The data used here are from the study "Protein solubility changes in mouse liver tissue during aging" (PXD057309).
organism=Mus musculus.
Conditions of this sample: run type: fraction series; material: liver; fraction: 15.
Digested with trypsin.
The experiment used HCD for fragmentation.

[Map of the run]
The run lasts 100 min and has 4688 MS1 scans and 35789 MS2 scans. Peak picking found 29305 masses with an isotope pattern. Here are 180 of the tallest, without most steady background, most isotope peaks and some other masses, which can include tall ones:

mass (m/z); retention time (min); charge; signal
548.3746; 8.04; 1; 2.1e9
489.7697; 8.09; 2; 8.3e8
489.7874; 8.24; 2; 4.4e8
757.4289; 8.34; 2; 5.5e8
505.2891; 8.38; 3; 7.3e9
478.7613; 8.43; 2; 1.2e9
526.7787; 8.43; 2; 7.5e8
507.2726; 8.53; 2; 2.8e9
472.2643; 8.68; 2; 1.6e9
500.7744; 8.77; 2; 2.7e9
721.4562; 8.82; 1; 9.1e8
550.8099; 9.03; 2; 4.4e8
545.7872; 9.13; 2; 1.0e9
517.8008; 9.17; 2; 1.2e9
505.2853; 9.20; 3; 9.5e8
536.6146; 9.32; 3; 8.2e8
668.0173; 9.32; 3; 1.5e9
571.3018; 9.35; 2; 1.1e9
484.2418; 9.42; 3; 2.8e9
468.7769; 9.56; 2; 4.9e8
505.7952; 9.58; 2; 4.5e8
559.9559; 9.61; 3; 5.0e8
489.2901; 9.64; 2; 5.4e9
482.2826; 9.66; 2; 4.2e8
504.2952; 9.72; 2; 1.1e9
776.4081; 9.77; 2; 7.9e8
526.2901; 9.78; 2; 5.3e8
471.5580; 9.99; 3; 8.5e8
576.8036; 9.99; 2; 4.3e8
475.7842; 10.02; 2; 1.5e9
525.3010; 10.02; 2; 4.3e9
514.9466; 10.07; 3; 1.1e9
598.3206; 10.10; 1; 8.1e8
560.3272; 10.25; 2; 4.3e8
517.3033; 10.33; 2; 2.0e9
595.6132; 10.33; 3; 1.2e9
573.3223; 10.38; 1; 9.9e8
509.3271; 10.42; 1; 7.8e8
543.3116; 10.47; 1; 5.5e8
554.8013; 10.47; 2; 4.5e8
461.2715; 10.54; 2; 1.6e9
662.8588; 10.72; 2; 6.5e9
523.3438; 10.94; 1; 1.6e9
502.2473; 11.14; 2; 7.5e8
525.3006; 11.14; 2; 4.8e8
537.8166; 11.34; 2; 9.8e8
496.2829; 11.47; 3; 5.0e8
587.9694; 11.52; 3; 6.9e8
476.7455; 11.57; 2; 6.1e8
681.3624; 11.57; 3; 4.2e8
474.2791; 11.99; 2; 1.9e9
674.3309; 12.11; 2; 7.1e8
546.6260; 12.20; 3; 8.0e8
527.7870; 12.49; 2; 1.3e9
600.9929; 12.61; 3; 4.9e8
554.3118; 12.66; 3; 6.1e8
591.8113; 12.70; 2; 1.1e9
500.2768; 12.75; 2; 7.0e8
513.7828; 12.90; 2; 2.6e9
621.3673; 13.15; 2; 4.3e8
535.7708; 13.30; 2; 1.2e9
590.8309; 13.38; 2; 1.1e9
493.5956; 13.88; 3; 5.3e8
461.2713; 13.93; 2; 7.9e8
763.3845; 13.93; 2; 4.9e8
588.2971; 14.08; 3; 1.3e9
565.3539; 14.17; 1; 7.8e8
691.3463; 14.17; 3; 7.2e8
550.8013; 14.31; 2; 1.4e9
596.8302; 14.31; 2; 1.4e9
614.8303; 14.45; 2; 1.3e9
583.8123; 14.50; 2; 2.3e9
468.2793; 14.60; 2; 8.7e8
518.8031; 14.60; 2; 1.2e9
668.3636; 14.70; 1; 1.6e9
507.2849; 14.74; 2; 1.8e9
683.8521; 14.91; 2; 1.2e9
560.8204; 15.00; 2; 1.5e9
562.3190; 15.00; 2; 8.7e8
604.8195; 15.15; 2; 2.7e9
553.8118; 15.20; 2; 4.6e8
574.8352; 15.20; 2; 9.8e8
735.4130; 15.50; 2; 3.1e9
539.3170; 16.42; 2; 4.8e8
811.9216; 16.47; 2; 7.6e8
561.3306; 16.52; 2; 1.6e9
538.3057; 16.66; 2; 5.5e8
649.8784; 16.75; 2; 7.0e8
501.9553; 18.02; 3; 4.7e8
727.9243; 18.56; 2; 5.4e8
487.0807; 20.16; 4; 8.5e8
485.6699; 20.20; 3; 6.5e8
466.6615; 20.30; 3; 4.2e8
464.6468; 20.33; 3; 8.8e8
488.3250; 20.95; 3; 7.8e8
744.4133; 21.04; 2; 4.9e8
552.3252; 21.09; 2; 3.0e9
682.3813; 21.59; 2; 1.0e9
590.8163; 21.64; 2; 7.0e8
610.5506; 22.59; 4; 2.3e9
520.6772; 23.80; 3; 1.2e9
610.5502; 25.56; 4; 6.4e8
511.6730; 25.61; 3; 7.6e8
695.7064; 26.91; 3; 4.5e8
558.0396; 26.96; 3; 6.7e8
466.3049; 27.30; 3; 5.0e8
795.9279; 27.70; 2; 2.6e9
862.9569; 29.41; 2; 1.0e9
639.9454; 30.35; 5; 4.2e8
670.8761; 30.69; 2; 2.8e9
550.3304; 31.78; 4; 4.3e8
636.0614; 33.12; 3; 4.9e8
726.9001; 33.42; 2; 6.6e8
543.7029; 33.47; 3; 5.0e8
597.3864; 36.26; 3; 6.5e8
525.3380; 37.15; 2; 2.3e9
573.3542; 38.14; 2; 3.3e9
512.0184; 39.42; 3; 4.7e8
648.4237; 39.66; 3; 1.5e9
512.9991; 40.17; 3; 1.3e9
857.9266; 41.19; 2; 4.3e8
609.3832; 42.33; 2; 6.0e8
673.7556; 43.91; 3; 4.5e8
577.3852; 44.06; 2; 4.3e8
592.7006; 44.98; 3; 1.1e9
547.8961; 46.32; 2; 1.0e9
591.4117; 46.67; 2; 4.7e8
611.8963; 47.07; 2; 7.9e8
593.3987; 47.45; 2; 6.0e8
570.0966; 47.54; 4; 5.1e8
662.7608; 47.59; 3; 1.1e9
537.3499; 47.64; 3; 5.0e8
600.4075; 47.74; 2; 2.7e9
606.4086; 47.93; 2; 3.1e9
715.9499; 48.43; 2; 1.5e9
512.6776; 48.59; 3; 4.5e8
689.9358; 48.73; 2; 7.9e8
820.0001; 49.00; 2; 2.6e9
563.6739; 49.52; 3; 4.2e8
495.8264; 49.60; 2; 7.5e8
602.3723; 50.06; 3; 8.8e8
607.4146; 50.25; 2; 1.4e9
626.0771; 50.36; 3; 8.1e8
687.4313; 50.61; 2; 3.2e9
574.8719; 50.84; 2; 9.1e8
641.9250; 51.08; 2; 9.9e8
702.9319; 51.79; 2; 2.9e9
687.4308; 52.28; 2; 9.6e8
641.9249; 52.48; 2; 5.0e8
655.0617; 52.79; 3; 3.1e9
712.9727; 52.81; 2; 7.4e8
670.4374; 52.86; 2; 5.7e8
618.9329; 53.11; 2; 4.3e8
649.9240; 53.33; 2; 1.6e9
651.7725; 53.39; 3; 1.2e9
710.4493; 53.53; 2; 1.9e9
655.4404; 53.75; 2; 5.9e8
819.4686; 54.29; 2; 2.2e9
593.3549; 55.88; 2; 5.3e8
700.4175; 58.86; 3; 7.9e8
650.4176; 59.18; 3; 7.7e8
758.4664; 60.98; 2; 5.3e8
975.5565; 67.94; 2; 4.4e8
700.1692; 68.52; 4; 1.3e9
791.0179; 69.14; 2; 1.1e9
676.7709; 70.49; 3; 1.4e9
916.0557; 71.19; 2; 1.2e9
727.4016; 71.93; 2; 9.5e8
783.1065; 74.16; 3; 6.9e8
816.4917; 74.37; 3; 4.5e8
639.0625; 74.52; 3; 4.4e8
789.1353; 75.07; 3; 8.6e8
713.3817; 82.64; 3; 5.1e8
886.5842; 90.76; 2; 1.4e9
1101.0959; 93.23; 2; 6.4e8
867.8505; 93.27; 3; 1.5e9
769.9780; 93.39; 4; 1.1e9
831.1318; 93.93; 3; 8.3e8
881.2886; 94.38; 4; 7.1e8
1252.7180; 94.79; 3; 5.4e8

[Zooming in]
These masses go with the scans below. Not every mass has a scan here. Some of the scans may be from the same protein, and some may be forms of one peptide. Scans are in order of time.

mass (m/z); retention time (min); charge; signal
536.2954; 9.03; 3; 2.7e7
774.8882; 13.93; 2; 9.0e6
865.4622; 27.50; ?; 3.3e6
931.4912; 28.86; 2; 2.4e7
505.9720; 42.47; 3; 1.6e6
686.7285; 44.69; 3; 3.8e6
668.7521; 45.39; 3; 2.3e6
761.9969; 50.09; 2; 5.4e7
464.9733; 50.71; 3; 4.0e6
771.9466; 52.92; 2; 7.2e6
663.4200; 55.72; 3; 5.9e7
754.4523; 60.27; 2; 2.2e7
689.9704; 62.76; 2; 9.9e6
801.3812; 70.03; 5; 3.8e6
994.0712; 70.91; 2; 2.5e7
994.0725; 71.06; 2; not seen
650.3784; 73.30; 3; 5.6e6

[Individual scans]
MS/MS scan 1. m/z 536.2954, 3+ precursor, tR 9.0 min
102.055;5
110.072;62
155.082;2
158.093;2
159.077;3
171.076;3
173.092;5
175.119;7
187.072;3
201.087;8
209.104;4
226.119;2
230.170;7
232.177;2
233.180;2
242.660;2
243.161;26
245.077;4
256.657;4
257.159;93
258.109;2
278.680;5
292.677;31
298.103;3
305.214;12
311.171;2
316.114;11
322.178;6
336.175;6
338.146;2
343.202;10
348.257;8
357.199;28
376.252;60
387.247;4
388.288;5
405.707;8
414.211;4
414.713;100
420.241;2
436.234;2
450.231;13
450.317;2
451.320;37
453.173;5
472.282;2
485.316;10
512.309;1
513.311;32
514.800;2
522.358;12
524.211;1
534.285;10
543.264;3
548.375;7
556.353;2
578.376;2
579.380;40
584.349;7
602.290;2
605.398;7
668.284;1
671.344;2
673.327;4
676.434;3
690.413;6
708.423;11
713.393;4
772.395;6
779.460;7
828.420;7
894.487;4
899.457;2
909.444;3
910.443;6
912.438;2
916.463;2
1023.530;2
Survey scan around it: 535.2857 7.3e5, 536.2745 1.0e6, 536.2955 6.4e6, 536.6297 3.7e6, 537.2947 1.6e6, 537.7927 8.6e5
Peptide call: (+304.21)-AHAEDAEGAK(+304.21)
Probability correct: 99%
From: N-acetylglutamate synthase, mitochondrial (Nags, Q8R4H7)
Fragment assignments:
414.71 b_5 2+
257.16 b_2 2+
110.07 imm. H
376.25 b_1
579.38 y_3
451.32 y_1
513.31 b_2
292.68 b_3 2+
357.20 b_4 2+
450.23 b_6 2+
522.36 y_2
305.21 whole tag
708.42 y_4
316.11 int AED
485.32 a_2
348.26 a_1
405.71 b_5-H2O 2+
201.09 int AE
584.35 b_3
828.42 b_5
779.46 y_5
690.41 y_4-H2O
453.17 int HAED
102.06 imm. E
173.09 int AE-CO
209.10 int HA
713.39 b_4
894.49 y_6
245.08 int ED
159.08 int DA-CO
187.07 int DA
543.26 b_8 2+
298.10 int AED-H2O
258.11 int AEG
1023.53 y_7
899.46 b_6
338.15 int HAE
556.35 a_3

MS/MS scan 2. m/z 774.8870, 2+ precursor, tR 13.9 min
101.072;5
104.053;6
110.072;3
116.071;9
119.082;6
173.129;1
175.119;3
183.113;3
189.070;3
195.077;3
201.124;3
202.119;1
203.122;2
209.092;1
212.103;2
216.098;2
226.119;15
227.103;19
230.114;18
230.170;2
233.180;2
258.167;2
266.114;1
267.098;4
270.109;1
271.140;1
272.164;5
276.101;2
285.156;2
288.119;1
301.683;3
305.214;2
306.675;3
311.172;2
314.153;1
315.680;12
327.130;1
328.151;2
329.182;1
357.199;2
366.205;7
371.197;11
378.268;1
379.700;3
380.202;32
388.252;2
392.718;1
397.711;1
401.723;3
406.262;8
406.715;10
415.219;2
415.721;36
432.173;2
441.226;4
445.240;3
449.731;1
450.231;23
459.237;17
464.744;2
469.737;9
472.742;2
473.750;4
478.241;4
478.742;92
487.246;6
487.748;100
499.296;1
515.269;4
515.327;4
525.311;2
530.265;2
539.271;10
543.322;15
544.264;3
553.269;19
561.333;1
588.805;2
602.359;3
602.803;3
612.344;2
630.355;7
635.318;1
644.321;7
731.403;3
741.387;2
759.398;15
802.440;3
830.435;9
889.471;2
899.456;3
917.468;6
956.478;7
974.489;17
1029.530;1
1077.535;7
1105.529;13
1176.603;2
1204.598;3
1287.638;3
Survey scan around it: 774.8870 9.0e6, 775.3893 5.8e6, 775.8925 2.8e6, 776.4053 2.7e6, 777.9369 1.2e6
Peptide call: (+304.21)-THSEASGMVTQP
Probability correct: 99%
From: Serine protease hepsin (Hpn, O35453)
Fragment assignments:
487.75 b_7 2+
478.74 b_7-H2O 2+
450.23 b_6-H2O 2+
227.10 y_2-NH3
553.27 b_8 2+
230.11 int TQ
974.49 b_7
459.24 b_6 2+
543.32 b_2
759.40 b_4
226.12 y_2-H2O
1105.53 b_8
830.44 b_5
116.07 y_1
406.26 b_1
630.36 b_3
1077.54 a_8
644.32 b_10-H2O 2+
956.48 b_7-H2O
917.47 b_6
104.05 imm. M
101.07 imm. Q
515.33 a_2
731.40 a_4
201.12 int VT
183.11 int VT-H2O
899.46 b_6-H2O
602.80 b_9 2+
1204.60 b_9
110.07 imm. H
544.26 b_8-H2O 2+
602.36 a_3
802.44 a_5
1287.64 b_10-H2O
189.07 int GM
741.39 b_4-H2O
328.15 y_3-NH3
216.10 int ASG
212.10 int TQ-H2O
525.31 b_2-H2O
276.10 int SGM
1176.60 a_9
889.47 a_6
305.21 whole tag
612.34 b_3-H2O
311.17 int VTQ-H2O
202.12 int TQ-CO
329.18 int VTQ
173.13 int VT-CO
378.27 a_1
270.11 int SEA-H2O
288.12 int SEA

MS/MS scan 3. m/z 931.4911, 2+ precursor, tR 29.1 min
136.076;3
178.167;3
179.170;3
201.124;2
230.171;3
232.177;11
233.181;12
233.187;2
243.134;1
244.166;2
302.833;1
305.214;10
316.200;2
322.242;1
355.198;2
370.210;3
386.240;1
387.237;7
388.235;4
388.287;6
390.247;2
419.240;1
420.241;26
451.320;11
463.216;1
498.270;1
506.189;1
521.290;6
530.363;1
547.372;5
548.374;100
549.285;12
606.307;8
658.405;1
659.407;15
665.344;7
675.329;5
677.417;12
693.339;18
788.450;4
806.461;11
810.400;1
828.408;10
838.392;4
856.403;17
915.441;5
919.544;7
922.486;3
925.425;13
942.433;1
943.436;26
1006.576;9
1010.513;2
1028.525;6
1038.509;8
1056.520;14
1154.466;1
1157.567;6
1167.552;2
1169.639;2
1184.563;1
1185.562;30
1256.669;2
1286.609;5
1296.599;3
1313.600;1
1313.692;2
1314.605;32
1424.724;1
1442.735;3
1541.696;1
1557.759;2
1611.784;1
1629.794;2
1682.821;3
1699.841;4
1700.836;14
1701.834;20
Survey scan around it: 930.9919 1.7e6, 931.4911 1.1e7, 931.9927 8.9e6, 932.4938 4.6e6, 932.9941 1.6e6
Peptide call: (+304.21)-DEGSYSLEEPK(+304.21)
Probability correct: 99%
From: Syndecan-1 (Sdc1, P18828)
Fragment assignments:
548.37 y_2
1314.61 b_9
1185.56 b_8
420.24 b_1
943.44 b_6
693.34 b_4
856.40 b_5
659.41 y_3-H2O
1056.52 b_7
925.43 b_6-H2O
549.29 b_2
677.42 y_3
451.32 y_1
806.46 y_4
828.41 a_5
305.21 whole tag
1006.58 y_6
1038.51 b_7-H2O
606.31 b_3
665.34 a_4
919.54 y_5
1028.53 a_7
521.29 a_2
1157.57 a_8
1286.61 a_9
675.33 b_4-H2O
915.44 a_6
838.39 b_5-H2O
788.45 y_4-H2O
922.49 p-H2O 2+
136.08 imm. Y
1442.74 y_10
1296.60 b_9-H2O
1169.64 y_7
1167.55 b_8-H2O
1313.69 y_9
201.12 int SL
1256.67 y_8
1424.72 y_10-H2O
243.13 int LE
530.36 y_2-H2O

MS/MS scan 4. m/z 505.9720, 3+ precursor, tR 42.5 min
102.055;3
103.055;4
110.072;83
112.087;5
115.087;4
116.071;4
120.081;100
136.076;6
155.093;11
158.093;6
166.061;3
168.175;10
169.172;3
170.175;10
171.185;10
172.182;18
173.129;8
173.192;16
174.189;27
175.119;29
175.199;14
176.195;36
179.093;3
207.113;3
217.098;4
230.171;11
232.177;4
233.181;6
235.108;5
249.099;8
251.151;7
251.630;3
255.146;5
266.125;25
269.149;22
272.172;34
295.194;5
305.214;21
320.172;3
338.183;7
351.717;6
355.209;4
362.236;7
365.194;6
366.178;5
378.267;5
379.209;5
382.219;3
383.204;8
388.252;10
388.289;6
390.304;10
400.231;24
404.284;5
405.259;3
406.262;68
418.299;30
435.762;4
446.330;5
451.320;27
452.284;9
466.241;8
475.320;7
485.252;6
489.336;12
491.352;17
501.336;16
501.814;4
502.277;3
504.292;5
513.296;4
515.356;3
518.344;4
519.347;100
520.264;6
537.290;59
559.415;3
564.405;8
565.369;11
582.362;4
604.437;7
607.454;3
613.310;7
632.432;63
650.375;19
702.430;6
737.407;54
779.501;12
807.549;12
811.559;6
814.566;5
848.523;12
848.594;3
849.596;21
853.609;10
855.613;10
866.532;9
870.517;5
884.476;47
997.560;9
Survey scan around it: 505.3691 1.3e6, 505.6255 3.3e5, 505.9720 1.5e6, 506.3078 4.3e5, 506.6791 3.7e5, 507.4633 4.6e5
Peptide call: (+304.21)-TIIFSIHQPR
Probability correct: 99%
From: Broad substrate specificity ATP-binding cassette transporter ABCG2 (Abcg2, Q7TMS5)
Fragment assignments:
519.35 b_2
120.08 imm. F
110.07 imm. H
406.26 b_1
632.43 b_3
537.29 y_4
737.41 y_6
884.48 y_7
272.17 y_2
175.12 y_1
266.13 int HQ
400.23 y_3
269.15 y_4 2+
305.21 whole tag
650.38 y_5
491.35 a_2
501.34 b_2-H2O
779.50 b_4
848.52 b_5-H2O
866.53 b_5
997.56 y_8
383.20 y_3-NH3
466.24 int SIHQ
604.44 a_3
251.15 int IH
338.18 int SIH
158.09 y_1-NH3
520.26 y_4-NH3
485.25 int FSIH
255.15 y_2-NH3
112.09 imm. R-NH3
235.11 int FS
378.27 a_1
379.21 int IHQ
217.10 int FS-H2O
382.22 y_3-H2O
207.11 int FS-CO
320.17 int SIH-H2O

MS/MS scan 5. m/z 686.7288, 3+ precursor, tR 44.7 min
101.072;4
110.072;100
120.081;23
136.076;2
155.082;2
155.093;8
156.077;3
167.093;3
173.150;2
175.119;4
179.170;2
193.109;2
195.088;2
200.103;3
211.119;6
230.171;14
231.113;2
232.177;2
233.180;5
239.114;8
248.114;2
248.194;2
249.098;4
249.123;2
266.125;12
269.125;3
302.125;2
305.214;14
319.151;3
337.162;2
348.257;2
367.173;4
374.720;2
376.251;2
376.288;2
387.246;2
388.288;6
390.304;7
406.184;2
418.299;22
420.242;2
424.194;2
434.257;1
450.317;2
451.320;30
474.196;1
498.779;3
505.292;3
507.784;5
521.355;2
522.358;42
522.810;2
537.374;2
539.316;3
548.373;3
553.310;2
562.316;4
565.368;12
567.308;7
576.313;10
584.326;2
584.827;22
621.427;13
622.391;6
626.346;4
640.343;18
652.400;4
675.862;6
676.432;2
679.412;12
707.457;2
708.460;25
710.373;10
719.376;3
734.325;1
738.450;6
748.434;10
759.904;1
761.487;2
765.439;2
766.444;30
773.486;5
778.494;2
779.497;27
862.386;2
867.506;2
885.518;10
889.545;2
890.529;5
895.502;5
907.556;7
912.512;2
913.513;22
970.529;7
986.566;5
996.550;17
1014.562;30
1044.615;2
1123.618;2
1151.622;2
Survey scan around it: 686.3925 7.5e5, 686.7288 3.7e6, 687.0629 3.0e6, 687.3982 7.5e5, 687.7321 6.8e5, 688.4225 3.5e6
Peptide call: (+304.21)-LFGGSFTHQASVAK(+304.21)
Probability correct: 99%
From: Tripeptidyl-peptidase 1 (Tpp1, O89023)
Fragment assignments:
110.07 imm. H
522.36 y_2
451.32 y_1
1014.56 b_7
766.44 b_5
779.50 y_5
708.46 y_4
120.08 imm. F
913.51 b_6
418.30 b_1
640.34 b_9 2+
996.55 b_7-H2O
305.21 whole tag
621.43 y_3
679.41 b_4
565.37 b_2
266.13 int HQ
885.52 a_6
576.31 b_8 2+
748.43 b_5-H2O
710.37 b_11-H2O 2+
239.11 int TH
390.30 a_1
907.56 y_6
567.31 b_8-H2O 2+
622.39 b_3
738.45 a_5
675.86 b_10 2+
211.12 int TH-CO
986.57 a_7
890.53 y_6-NH3
895.50 b_6-H2O
367.17 int THQ
101.07 imm. Q
200.10 int QA
719.38 b_11 2+
889.55 y_6-H2O
1151.62 b_8
522.81 y_7 2+
761.49 y_5-H2O
1123.62 a_8
231.11 int FT-H2O
1044.62 y_7
537.37 a_2
337.16 int HQA
249.12 int FT
424.19 int HQAS
759.90 b_12-H2O 2+

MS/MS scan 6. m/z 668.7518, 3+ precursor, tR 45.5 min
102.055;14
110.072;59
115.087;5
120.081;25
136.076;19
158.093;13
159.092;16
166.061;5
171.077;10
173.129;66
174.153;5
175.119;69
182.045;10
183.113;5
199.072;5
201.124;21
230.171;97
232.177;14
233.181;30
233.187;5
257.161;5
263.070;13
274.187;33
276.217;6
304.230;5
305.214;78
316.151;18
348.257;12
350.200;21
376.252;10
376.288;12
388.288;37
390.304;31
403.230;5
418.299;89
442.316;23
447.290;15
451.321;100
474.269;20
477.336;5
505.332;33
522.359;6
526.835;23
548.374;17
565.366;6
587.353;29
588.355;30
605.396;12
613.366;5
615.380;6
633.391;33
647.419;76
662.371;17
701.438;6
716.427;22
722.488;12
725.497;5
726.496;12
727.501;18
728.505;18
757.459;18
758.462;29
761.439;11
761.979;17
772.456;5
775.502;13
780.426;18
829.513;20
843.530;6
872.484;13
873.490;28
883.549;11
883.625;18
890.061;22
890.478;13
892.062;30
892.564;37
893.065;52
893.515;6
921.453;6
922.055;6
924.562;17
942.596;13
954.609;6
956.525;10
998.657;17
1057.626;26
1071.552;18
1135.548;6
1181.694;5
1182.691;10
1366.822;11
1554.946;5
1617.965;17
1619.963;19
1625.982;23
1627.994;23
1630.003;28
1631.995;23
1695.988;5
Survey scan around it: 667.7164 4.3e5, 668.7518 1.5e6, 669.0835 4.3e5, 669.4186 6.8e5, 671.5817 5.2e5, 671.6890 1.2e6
Peptide call: (+304.21)-LSQM(+15.99)ILDK(+304.21)K(+304.21)
Probability correct: 99%
From: 26S proteasome non-ATPase regulatory subunit 11 (Psmd11, Q8BG32)
Fragment assignments:
451.32 y_1
418.30 b_1
305.21 whole tag
647.42 p-CH4SO 3+
633.39 b_3
505.33 b_2
390.30 a_1
1057.63 b_7-CH4SO
442.32 y_2 2+
716.43 b_4-CH4SO
829.51 b_5-CH4SO
883.63 y_2
780.43 b_4
998.66 y_3
942.60 b_6-CH4SO
605.40 a_3
615.38 b_3-H2O
893.52 b_5
477.34 a_2

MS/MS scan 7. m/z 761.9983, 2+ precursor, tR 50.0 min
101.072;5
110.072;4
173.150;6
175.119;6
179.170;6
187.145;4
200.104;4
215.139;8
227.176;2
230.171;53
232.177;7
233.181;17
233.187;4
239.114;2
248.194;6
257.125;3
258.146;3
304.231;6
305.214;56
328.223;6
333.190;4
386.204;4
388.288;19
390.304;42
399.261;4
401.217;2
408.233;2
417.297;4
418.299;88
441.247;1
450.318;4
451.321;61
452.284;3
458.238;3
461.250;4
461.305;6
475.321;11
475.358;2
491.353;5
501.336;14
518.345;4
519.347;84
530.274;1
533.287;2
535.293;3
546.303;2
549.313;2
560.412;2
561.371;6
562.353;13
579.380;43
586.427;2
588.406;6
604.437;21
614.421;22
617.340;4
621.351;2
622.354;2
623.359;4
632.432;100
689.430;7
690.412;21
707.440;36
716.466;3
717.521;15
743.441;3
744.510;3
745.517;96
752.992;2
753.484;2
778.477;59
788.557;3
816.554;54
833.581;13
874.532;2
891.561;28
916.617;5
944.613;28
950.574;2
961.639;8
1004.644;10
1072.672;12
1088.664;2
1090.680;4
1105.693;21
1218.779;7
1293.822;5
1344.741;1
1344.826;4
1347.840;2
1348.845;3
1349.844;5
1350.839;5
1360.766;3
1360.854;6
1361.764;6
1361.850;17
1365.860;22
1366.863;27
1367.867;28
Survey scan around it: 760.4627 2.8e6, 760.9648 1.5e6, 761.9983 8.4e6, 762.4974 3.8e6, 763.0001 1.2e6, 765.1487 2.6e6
Peptide call: (+304.21)-LTLLAQQK(+304.21)
Probability correct: 99%
From: Long-chain-fatty-acid--CoA ligase 4 (Acsl4, Q9QUJ7)
Fragment assignments:
632.43 b_3
745.52 b_4
418.30 b_1
519.35 b_2
451.32 y_1
778.48 y_4
305.21 whole tag
816.55 b_5
579.38 y_2
390.30 a_1
707.44 y_3
944.61 b_6
891.56 y_5
614.42 b_3-H2O
604.44 a_3
1105.69 y_7
690.41 y_3-NH3
717.52 a_4
501.34 b_2-H2O
562.35 y_2-NH3
1072.67 b_7
1004.64 y_6
215.14 int TL
689.43 y_3-H2O
561.37 y_2-H2O
328.22 int TLL
101.07 imm. Q
491.35 a_2
916.62 a_6
399.26 int TLLA
187.15 int TL-CO
200.10 int AQ
257.13 int QQ
788.56 a_5
227.18 int LL
753.48 p-NH3 2+
1088.66 y_7-NH3
752.99 p-H2O 2+
874.53 y_5-NH3
441.25 int LAQQ

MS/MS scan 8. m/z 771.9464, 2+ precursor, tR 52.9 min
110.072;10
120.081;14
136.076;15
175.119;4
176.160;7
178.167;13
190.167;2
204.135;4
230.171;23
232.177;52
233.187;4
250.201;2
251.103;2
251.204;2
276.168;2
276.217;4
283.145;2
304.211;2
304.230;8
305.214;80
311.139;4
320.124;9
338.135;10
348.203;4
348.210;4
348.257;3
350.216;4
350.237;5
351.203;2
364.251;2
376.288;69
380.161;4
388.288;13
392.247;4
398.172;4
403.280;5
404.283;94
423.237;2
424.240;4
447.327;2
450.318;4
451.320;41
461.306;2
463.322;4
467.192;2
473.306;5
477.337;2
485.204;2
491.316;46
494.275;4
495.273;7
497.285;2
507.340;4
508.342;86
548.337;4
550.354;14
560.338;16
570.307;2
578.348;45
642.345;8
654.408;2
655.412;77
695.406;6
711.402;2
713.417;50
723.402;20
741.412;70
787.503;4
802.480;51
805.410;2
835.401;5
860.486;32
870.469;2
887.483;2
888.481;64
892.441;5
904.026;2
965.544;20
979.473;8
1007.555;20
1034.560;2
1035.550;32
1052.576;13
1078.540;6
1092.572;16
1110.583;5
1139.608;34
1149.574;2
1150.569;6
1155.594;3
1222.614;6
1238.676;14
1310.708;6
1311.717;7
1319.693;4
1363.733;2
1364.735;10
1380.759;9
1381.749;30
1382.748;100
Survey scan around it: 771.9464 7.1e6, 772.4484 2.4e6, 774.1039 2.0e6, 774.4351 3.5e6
Peptide call: (+304.21)-VSSYFFGK(+304.21)
Probability correct: 99%
From: Broad substrate specificity ATP-binding cassette transporter ABCG2 (Abcg2, Q7TMS5) (or a close relative)
Fragment assignments:
404.28 b_1
508.34 y_2
305.21 whole tag
655.41 y_3
741.41 b_4
376.29 a_1
888.48 b_5
802.48 y_4
713.42 a_4
491.32 b_2
578.35 b_3
451.32 y_1
1139.61 y_7
1035.55 b_6
860.49 a_5
1007.56 a_6
965.54 y_5
723.40 b_4-H2O
560.34 b_3-H2O
1092.57 b_7
136.08 imm. Y
550.35 a_3
120.08 imm. F
1052.58 y_6
338.14 int SSY
320.12 int SSY-H2O
473.31 b_2-H2O
398.17 int SYF
311.14 int YF
463.32 a_2
380.16 int SYF-H2O
1034.56 y_6-H2O
870.47 b_5-H2O
283.15 int YF-CO
485.20 int SSYF
251.10 int SY
570.31 y_7 2+

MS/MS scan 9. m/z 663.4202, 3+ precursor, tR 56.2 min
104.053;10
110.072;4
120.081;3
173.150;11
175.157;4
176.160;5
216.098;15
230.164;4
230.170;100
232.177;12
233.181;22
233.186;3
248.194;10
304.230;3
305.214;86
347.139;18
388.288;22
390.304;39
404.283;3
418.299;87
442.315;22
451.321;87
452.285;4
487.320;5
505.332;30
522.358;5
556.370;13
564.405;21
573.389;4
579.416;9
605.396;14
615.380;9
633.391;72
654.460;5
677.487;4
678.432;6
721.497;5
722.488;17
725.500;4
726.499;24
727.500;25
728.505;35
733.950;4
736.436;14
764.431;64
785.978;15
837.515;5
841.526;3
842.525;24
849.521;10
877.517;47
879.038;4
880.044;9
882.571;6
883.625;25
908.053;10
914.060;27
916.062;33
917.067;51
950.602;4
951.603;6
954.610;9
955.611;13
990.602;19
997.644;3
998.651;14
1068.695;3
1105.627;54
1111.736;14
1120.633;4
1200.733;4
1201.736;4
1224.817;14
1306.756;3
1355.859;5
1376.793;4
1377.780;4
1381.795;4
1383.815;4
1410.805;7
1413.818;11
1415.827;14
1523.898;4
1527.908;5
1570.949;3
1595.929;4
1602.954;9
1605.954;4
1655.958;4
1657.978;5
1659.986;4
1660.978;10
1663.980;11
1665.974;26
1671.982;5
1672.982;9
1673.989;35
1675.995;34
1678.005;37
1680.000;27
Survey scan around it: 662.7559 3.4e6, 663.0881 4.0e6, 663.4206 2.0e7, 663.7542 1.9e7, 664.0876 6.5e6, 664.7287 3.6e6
Against scan 6, the neutral mass is about 15.99 Da lighter. The peaks in common include that scan's b_1, b_2, b_3, y_1, y_2, y_2 2+ and y_3. Moved by the same mass: scan 6's b_4 to 764.43, b_5 to 877.52.
Peptide call: (+304.21)-LSQMILDK(+304.21)K(+304.21)
Probability correct: 99%
From: 26S proteasome non-ATPase regulatory subunit 11 (Psmd11, Q8BG32)
Fragment assignments:
418.30 b_1
451.32 y_1
305.21 whole tag
633.39 b_3
764.43 b_4
1105.63 b_7
877.52 b_5
390.30 a_1
505.33 b_2
883.63 y_2
442.32 y_2 2+
990.60 b_6
347.14 int SQM
785.98 y_8 2+
736.44 a_4
605.40 a_3
998.65 y_3
1224.82 y_5
1111.74 y_4
556.37 y_4 2+
104.05 imm. M
849.52 a_5
615.38 b_3-H2O
678.43 y_6 2+
487.32 b_2-H2O
1355.86 y_6
733.95 y_7-NH3 2+
1570.95 y_8

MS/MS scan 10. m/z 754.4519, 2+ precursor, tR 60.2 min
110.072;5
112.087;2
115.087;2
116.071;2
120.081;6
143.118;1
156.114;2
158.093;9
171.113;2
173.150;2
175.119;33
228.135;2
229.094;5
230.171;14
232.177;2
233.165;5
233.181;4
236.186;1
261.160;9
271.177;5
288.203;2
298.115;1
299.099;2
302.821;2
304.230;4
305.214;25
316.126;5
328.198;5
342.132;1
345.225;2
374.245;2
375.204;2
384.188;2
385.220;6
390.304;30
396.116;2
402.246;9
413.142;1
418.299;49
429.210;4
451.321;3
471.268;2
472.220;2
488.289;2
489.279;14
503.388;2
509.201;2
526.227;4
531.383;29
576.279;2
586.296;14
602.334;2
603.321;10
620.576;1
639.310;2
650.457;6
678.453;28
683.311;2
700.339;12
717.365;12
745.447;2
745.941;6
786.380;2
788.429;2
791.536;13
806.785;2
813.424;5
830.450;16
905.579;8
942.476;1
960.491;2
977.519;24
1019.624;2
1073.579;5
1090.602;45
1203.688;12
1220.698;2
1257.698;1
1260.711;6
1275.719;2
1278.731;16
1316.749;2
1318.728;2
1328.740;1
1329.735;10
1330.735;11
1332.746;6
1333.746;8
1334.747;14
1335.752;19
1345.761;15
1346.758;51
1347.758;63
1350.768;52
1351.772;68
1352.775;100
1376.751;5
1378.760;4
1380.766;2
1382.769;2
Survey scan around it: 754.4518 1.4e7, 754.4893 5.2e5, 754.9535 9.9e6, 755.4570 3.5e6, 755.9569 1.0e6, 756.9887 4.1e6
Peptide call: (+304.21)-IIFLNNSGGLR
Probability correct: 99%
From: N-acetylglutamate synthase, mitochondrial (Nags, Q8R4H7)
Fragment assignments:
418.30 b_1
1090.60 y_10
175.12 y_1
390.30 a_1
531.38 b_2
678.45 b_3
305.21 whole tag
977.52 y_9
830.45 y_8
586.30 y_6-NH3
489.28 y_5
791.54 b_4
700.34 y_7-NH3
717.37 y_7
603.32 y_6
402.25 y_4
158.09 y_1-NH3
261.16 int IF
905.58 b_5
385.22 y_4-NH3
120.08 imm. F
745.94 p-NH3 2+
650.46 a_3
233.17 int IF-CO
271.18 y_2-NH3
813.42 y_8-NH3
316.13 int NNS
1073.58 y_10-NH3
229.09 int NN
328.20 y_3-NH3
429.21 int LNNS
112.09 imm. R-NH3
1316.75 b_10-NH3
228.14 int LN
960.49 y_9-NH3
345.23 y_3
374.25 int IFL
488.29 int IFLN
375.20 int FLN
745.45 p-H2O 2+
471.27 y_5-H2O
503.39 a_2
1220.70 b_9
288.20 y_2
1019.62 b_6
171.11 int GL
298.12 int NNS-H2O
143.12 int GL-CO

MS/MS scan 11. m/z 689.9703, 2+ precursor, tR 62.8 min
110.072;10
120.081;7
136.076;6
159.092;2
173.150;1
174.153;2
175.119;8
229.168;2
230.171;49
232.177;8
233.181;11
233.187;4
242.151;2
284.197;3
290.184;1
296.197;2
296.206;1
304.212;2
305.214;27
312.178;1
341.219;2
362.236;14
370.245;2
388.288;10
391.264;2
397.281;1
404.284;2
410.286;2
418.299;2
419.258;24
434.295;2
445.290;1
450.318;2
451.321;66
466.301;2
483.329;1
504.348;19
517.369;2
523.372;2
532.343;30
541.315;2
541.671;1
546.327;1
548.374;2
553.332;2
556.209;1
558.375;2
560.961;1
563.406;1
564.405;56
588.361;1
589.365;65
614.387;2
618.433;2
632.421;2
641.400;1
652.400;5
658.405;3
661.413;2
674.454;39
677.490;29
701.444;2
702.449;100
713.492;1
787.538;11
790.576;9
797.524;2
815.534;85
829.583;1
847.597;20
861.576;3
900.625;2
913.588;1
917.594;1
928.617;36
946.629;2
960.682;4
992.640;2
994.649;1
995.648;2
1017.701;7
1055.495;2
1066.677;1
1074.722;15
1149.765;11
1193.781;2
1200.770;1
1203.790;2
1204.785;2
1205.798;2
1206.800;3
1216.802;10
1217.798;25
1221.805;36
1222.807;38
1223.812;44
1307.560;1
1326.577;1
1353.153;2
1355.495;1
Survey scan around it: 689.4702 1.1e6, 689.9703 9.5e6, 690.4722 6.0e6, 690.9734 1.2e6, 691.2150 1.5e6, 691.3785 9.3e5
Peptide call: (+304.21)-GGLGLILK(+304.21)
Probability correct: 99%
From: 26S proteasome non-ATPase regulatory subunit 10 (Psmd10, Q9Z2X2)
Fragment assignments:
702.45 b_5
815.53 b_6
451.32 y_1
589.37 b_4
564.41 y_2
674.45 a_5
928.62 b_7
532.34 b_3
677.49 y_3
305.21 whole tag
419.26 b_2
847.60 y_5
504.35 a_3
362.24 b_1
787.54 a_6
790.58 y_4
1017.70 y_7
960.68 y_6
284.20 int LGL
900.63 a_7
341.22 int GLGL
434.30 y_1-NH3
391.26 a_2
797.52 b_6-H2O
397.28 int LGLI

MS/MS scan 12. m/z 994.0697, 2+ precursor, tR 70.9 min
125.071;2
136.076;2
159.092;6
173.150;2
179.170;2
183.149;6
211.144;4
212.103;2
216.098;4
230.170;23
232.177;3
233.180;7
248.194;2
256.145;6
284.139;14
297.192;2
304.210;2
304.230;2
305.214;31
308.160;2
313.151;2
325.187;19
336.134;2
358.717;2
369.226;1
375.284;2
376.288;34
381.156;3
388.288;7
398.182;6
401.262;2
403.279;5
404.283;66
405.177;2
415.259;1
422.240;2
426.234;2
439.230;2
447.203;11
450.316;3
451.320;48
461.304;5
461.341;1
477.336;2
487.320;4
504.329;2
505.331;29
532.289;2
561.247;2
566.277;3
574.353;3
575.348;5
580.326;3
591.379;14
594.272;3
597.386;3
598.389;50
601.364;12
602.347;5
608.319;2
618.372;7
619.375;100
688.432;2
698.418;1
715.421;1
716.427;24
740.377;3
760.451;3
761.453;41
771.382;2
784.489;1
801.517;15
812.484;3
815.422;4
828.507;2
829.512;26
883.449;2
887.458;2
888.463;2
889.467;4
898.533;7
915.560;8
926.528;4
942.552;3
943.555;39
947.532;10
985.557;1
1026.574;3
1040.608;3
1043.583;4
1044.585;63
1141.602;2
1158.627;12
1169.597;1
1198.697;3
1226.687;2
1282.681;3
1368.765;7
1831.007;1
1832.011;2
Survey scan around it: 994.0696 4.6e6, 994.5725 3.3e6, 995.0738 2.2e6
Peptide call: (+304.21)-VTNPINPWYFK(+304.21)
Probability correct: 99%
From: N-acetylglutamate synthase, mitochondrial (Nags, Q8R4H7)
Fragment assignments:
619.38 b_3
404.28 b_1
1044.59 y_5
598.39 y_2
451.32 y_1
761.45 y_3
943.56 b_6
376.29 a_1
305.21 whole tag
505.33 b_2
829.51 b_5
716.43 b_4
325.19 int NPI
801.52 a_5
591.38 a_3
284.14 int PW
601.36 b_3-H2O
1158.63 y_6
447.20 int PWY
947.53 y_4
915.56 a_6
1368.77 y_8
183.15 int PI-CO
398.18 int NPW
256.15 int PW-CO
159.09 imm. W
602.35 b_3-NH3
926.53 b_6-NH3
487.32 b_2-H2O
216.10 int TN
211.14 int PI
812.48 b_5-NH3
594.27 int PWYF
1198.70 a_8
1040.61 b_7
422.24 int PINP
561.25 int NPWY
1141.60 y_6-NH3
212.10 int NP
688.43 a_4
1226.69 b_8
771.38 int PINPWY
136.08 imm. Y
477.34 a_2
608.32 int PINPW
313.15 int TNP
439.23 int NPIN
426.23 int TNPI
698.42 b_4-H2O
985.56 p-NH3 2+

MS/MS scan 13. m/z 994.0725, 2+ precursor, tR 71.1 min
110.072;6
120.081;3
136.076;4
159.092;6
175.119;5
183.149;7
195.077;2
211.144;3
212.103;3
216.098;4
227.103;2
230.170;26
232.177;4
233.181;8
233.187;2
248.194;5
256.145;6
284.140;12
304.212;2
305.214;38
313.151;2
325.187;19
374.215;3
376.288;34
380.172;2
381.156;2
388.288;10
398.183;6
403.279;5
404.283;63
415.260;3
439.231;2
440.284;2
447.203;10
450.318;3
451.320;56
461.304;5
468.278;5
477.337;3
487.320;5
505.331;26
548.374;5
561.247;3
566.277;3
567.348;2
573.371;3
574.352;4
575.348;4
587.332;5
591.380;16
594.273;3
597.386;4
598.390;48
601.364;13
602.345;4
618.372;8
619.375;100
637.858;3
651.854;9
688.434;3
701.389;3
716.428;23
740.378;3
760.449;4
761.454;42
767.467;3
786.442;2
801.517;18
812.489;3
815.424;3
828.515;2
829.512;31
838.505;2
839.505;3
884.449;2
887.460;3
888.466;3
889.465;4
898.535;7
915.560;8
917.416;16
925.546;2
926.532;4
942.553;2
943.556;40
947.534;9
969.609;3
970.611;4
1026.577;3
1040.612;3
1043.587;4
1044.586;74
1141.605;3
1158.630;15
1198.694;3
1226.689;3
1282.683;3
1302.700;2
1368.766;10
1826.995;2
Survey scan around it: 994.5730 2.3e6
Same precursor as scan 12 and at about the same time. The peaks in common include scan 12's b_8, y_1, y_2, y_3, y_4, y_5, y_6 and y_8.
Peptide call: (+304.21)-VTNPINPWYFK(+304.21)
Probability correct: 99%
From: N-acetylglutamate synthase, mitochondrial (Nags, Q8R4H7)
Fragment assignments:
619.38 b_3
1044.59 y_5
404.28 b_1
451.32 y_1
598.39 y_2
761.45 y_3
943.56 b_6
305.21 whole tag
376.29 a_1
829.51 b_5
505.33 b_2
716.43 b_4
325.19 int NPI
801.52 a_5
591.38 a_3
1158.63 y_6
601.36 b_3-H2O
284.14 int PW
1368.77 y_8
447.20 int PWY
947.53 y_4
915.56 a_6
183.15 int PI-CO
159.09 imm. W
256.15 int PW-CO
398.18 int NPW
487.32 b_2-H2O
136.08 imm. Y
926.53 b_6-NH3
602.35 b_3-NH3
216.10 int TN
1226.69 b_8
1198.69 a_8
1040.61 b_7
211.14 int PI
594.27 int PWYF
688.43 a_4
120.08 imm. F
1141.61 y_6-NH3
212.10 int NP
477.34 a_2
812.49 b_5-NH3
561.25 int NPWY
925.55 b_6-H2O
313.15 int TNP
439.23 int NPIN

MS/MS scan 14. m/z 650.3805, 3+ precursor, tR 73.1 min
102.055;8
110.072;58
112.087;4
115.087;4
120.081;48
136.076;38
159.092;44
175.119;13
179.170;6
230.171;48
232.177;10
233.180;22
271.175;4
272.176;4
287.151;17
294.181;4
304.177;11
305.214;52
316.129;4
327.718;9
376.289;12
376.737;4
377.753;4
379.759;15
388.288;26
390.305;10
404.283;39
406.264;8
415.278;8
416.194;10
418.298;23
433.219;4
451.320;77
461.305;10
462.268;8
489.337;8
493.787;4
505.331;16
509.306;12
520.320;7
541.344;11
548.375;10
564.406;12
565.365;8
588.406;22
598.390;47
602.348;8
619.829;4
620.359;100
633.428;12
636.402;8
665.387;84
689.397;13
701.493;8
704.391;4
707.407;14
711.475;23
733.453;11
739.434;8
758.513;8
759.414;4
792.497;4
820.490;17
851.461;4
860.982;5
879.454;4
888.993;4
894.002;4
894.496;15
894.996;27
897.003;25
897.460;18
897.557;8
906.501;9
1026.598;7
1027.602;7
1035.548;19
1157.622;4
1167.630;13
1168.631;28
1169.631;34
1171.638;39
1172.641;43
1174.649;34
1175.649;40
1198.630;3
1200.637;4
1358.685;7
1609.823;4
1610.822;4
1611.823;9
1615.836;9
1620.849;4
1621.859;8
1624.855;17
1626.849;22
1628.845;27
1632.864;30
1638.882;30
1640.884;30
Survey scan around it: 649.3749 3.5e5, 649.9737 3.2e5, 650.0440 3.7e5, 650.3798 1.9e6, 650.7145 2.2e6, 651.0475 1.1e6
Peptide call: (+304.21)-VTDFREWIFK(+304.21)
Probability correct: 99%
From: Serine protease hepsin (Hpn, O35453)
Fragment assignments:
620.36 b_3
665.39 y_7 2+
451.32 y_1
305.21 whole tag
120.08 imm. F
598.39 y_2
159.09 imm. W
404.28 b_1
711.48 y_3
1035.55 b_6-NH3
505.33 b_2
376.29 a_1
906.50 b_5-NH3
462.27 b_5 2+
602.35 b_3-H2O
897.56 y_4
102.06 imm. E
1027.60 y_5 iso1
1026.60 y_5
112.09 imm. R-NH3
619.83 b_7 2+
433.22 int FRE

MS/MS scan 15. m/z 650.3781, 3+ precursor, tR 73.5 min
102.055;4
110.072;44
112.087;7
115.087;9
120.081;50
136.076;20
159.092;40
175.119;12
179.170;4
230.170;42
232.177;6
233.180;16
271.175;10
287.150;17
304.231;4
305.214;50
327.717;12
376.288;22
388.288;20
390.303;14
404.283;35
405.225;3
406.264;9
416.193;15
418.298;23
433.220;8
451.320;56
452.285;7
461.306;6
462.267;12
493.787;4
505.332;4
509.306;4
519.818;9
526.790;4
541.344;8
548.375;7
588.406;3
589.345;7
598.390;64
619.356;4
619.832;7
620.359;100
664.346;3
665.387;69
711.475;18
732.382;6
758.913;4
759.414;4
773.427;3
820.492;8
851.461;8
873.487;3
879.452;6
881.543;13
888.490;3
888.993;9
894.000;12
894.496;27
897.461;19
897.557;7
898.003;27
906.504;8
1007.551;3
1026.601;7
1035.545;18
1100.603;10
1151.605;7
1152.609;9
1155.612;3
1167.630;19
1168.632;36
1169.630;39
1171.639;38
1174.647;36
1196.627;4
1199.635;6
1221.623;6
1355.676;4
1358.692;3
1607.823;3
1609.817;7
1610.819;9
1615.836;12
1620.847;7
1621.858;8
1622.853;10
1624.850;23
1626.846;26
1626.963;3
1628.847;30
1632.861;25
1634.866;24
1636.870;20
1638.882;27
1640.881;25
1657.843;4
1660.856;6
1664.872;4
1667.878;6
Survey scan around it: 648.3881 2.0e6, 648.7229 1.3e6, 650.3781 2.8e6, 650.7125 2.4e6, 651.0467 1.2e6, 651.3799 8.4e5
Same precursor as scan 14 and at about the same time. Shared peaks include that scan's b_5 2+, b_7 2+, y_1, y_2, y_3, y_4, y_5 and y_7 2+.
Peptide call: (+304.21)-VTDFREWIFK(+304.21)
Probability correct: 99%
From: Serine protease hepsin (Hpn, O35453)
Fragment assignments:
620.36 b_3
665.39 y_7 2+
598.39 y_2
451.32 y_1
305.21 whole tag
120.08 imm. F
159.09 imm. W
404.28 b_1
376.29 a_1
711.48 y_3
1035.55 b_6-NH3
462.27 b_5 2+
433.22 int FRE
906.50 b_5-NH3
897.56 y_4
112.09 imm. R-NH3
619.83 b_7 2+
1026.60 y_5
1221.62 b_7-NH3
526.79 b_6 2+
505.33 b_2
102.06 imm. E
773.43 y_9 2+

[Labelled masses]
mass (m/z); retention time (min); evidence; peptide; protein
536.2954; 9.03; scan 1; (+304.21)-AHAEDAEGAK(+304.21); Nags
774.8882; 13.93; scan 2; (+304.21)-THSEASGMVTQP; Hpn
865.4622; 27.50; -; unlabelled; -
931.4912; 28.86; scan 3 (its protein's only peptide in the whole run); (+304.21)-DEGSYSLEEPK(+304.21); Sdc1 (rests on one peptide)
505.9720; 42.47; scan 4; (+304.21)-TIIFSIHQPR; Abcg2
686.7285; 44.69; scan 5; (+304.21)-LFGGSFTHQASVAK(+304.21); Tpp1
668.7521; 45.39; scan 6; (+304.21)-LSQM(+15.99)ILDK(+304.21)K(+304.21); Psmd11
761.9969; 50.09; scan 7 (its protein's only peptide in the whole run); (+304.21)-LTLLAQQK(+304.21); Acsl4 (rests on one peptide)
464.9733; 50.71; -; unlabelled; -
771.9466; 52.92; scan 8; (+304.21)-VSSYFFGK(+304.21); Abcg2 (or a close relative)
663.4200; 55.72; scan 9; (+304.21)-LSQMILDK(+304.21)K(+304.21); Psmd11
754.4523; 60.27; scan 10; (+304.21)-IIFLNNSGGLR; Nags
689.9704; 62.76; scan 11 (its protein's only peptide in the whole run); (+304.21)-GGLGLILK(+304.21); Psmd10 (rests on one peptide)
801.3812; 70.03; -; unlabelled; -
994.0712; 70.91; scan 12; (+304.21)-VTNPINPWYFK(+304.21); Nags
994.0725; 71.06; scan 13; (+304.21)-VTNPINPWYFK(+304.21); Nags
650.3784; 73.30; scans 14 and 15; (+304.21)-VTDFREWIFK(+304.21); Hpn

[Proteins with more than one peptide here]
- Scans 1, 10, 12 and 13: 3 peptides of N-acetylglutamate synthase, mitochondrial (Nags, Q8R4H7). These scans cover residues 54-63, 283-293 and 470-480 of its 527 residues.
- Scans 2, 14 and 15: 2 peptides of Serine protease hepsin (Hpn, O35453). These scans cover residues 412-421 and 425-436 of its 436 residues.
- Scans 4 and 8: 2 peptides of Broad substrate specificity ATP-binding cassette transporter ABCG2 (Abcg2, Q7TMS5). These scans cover residues 236-245 and 466-473 of its 657 residues. 1 of the peptides could also come from a close relative.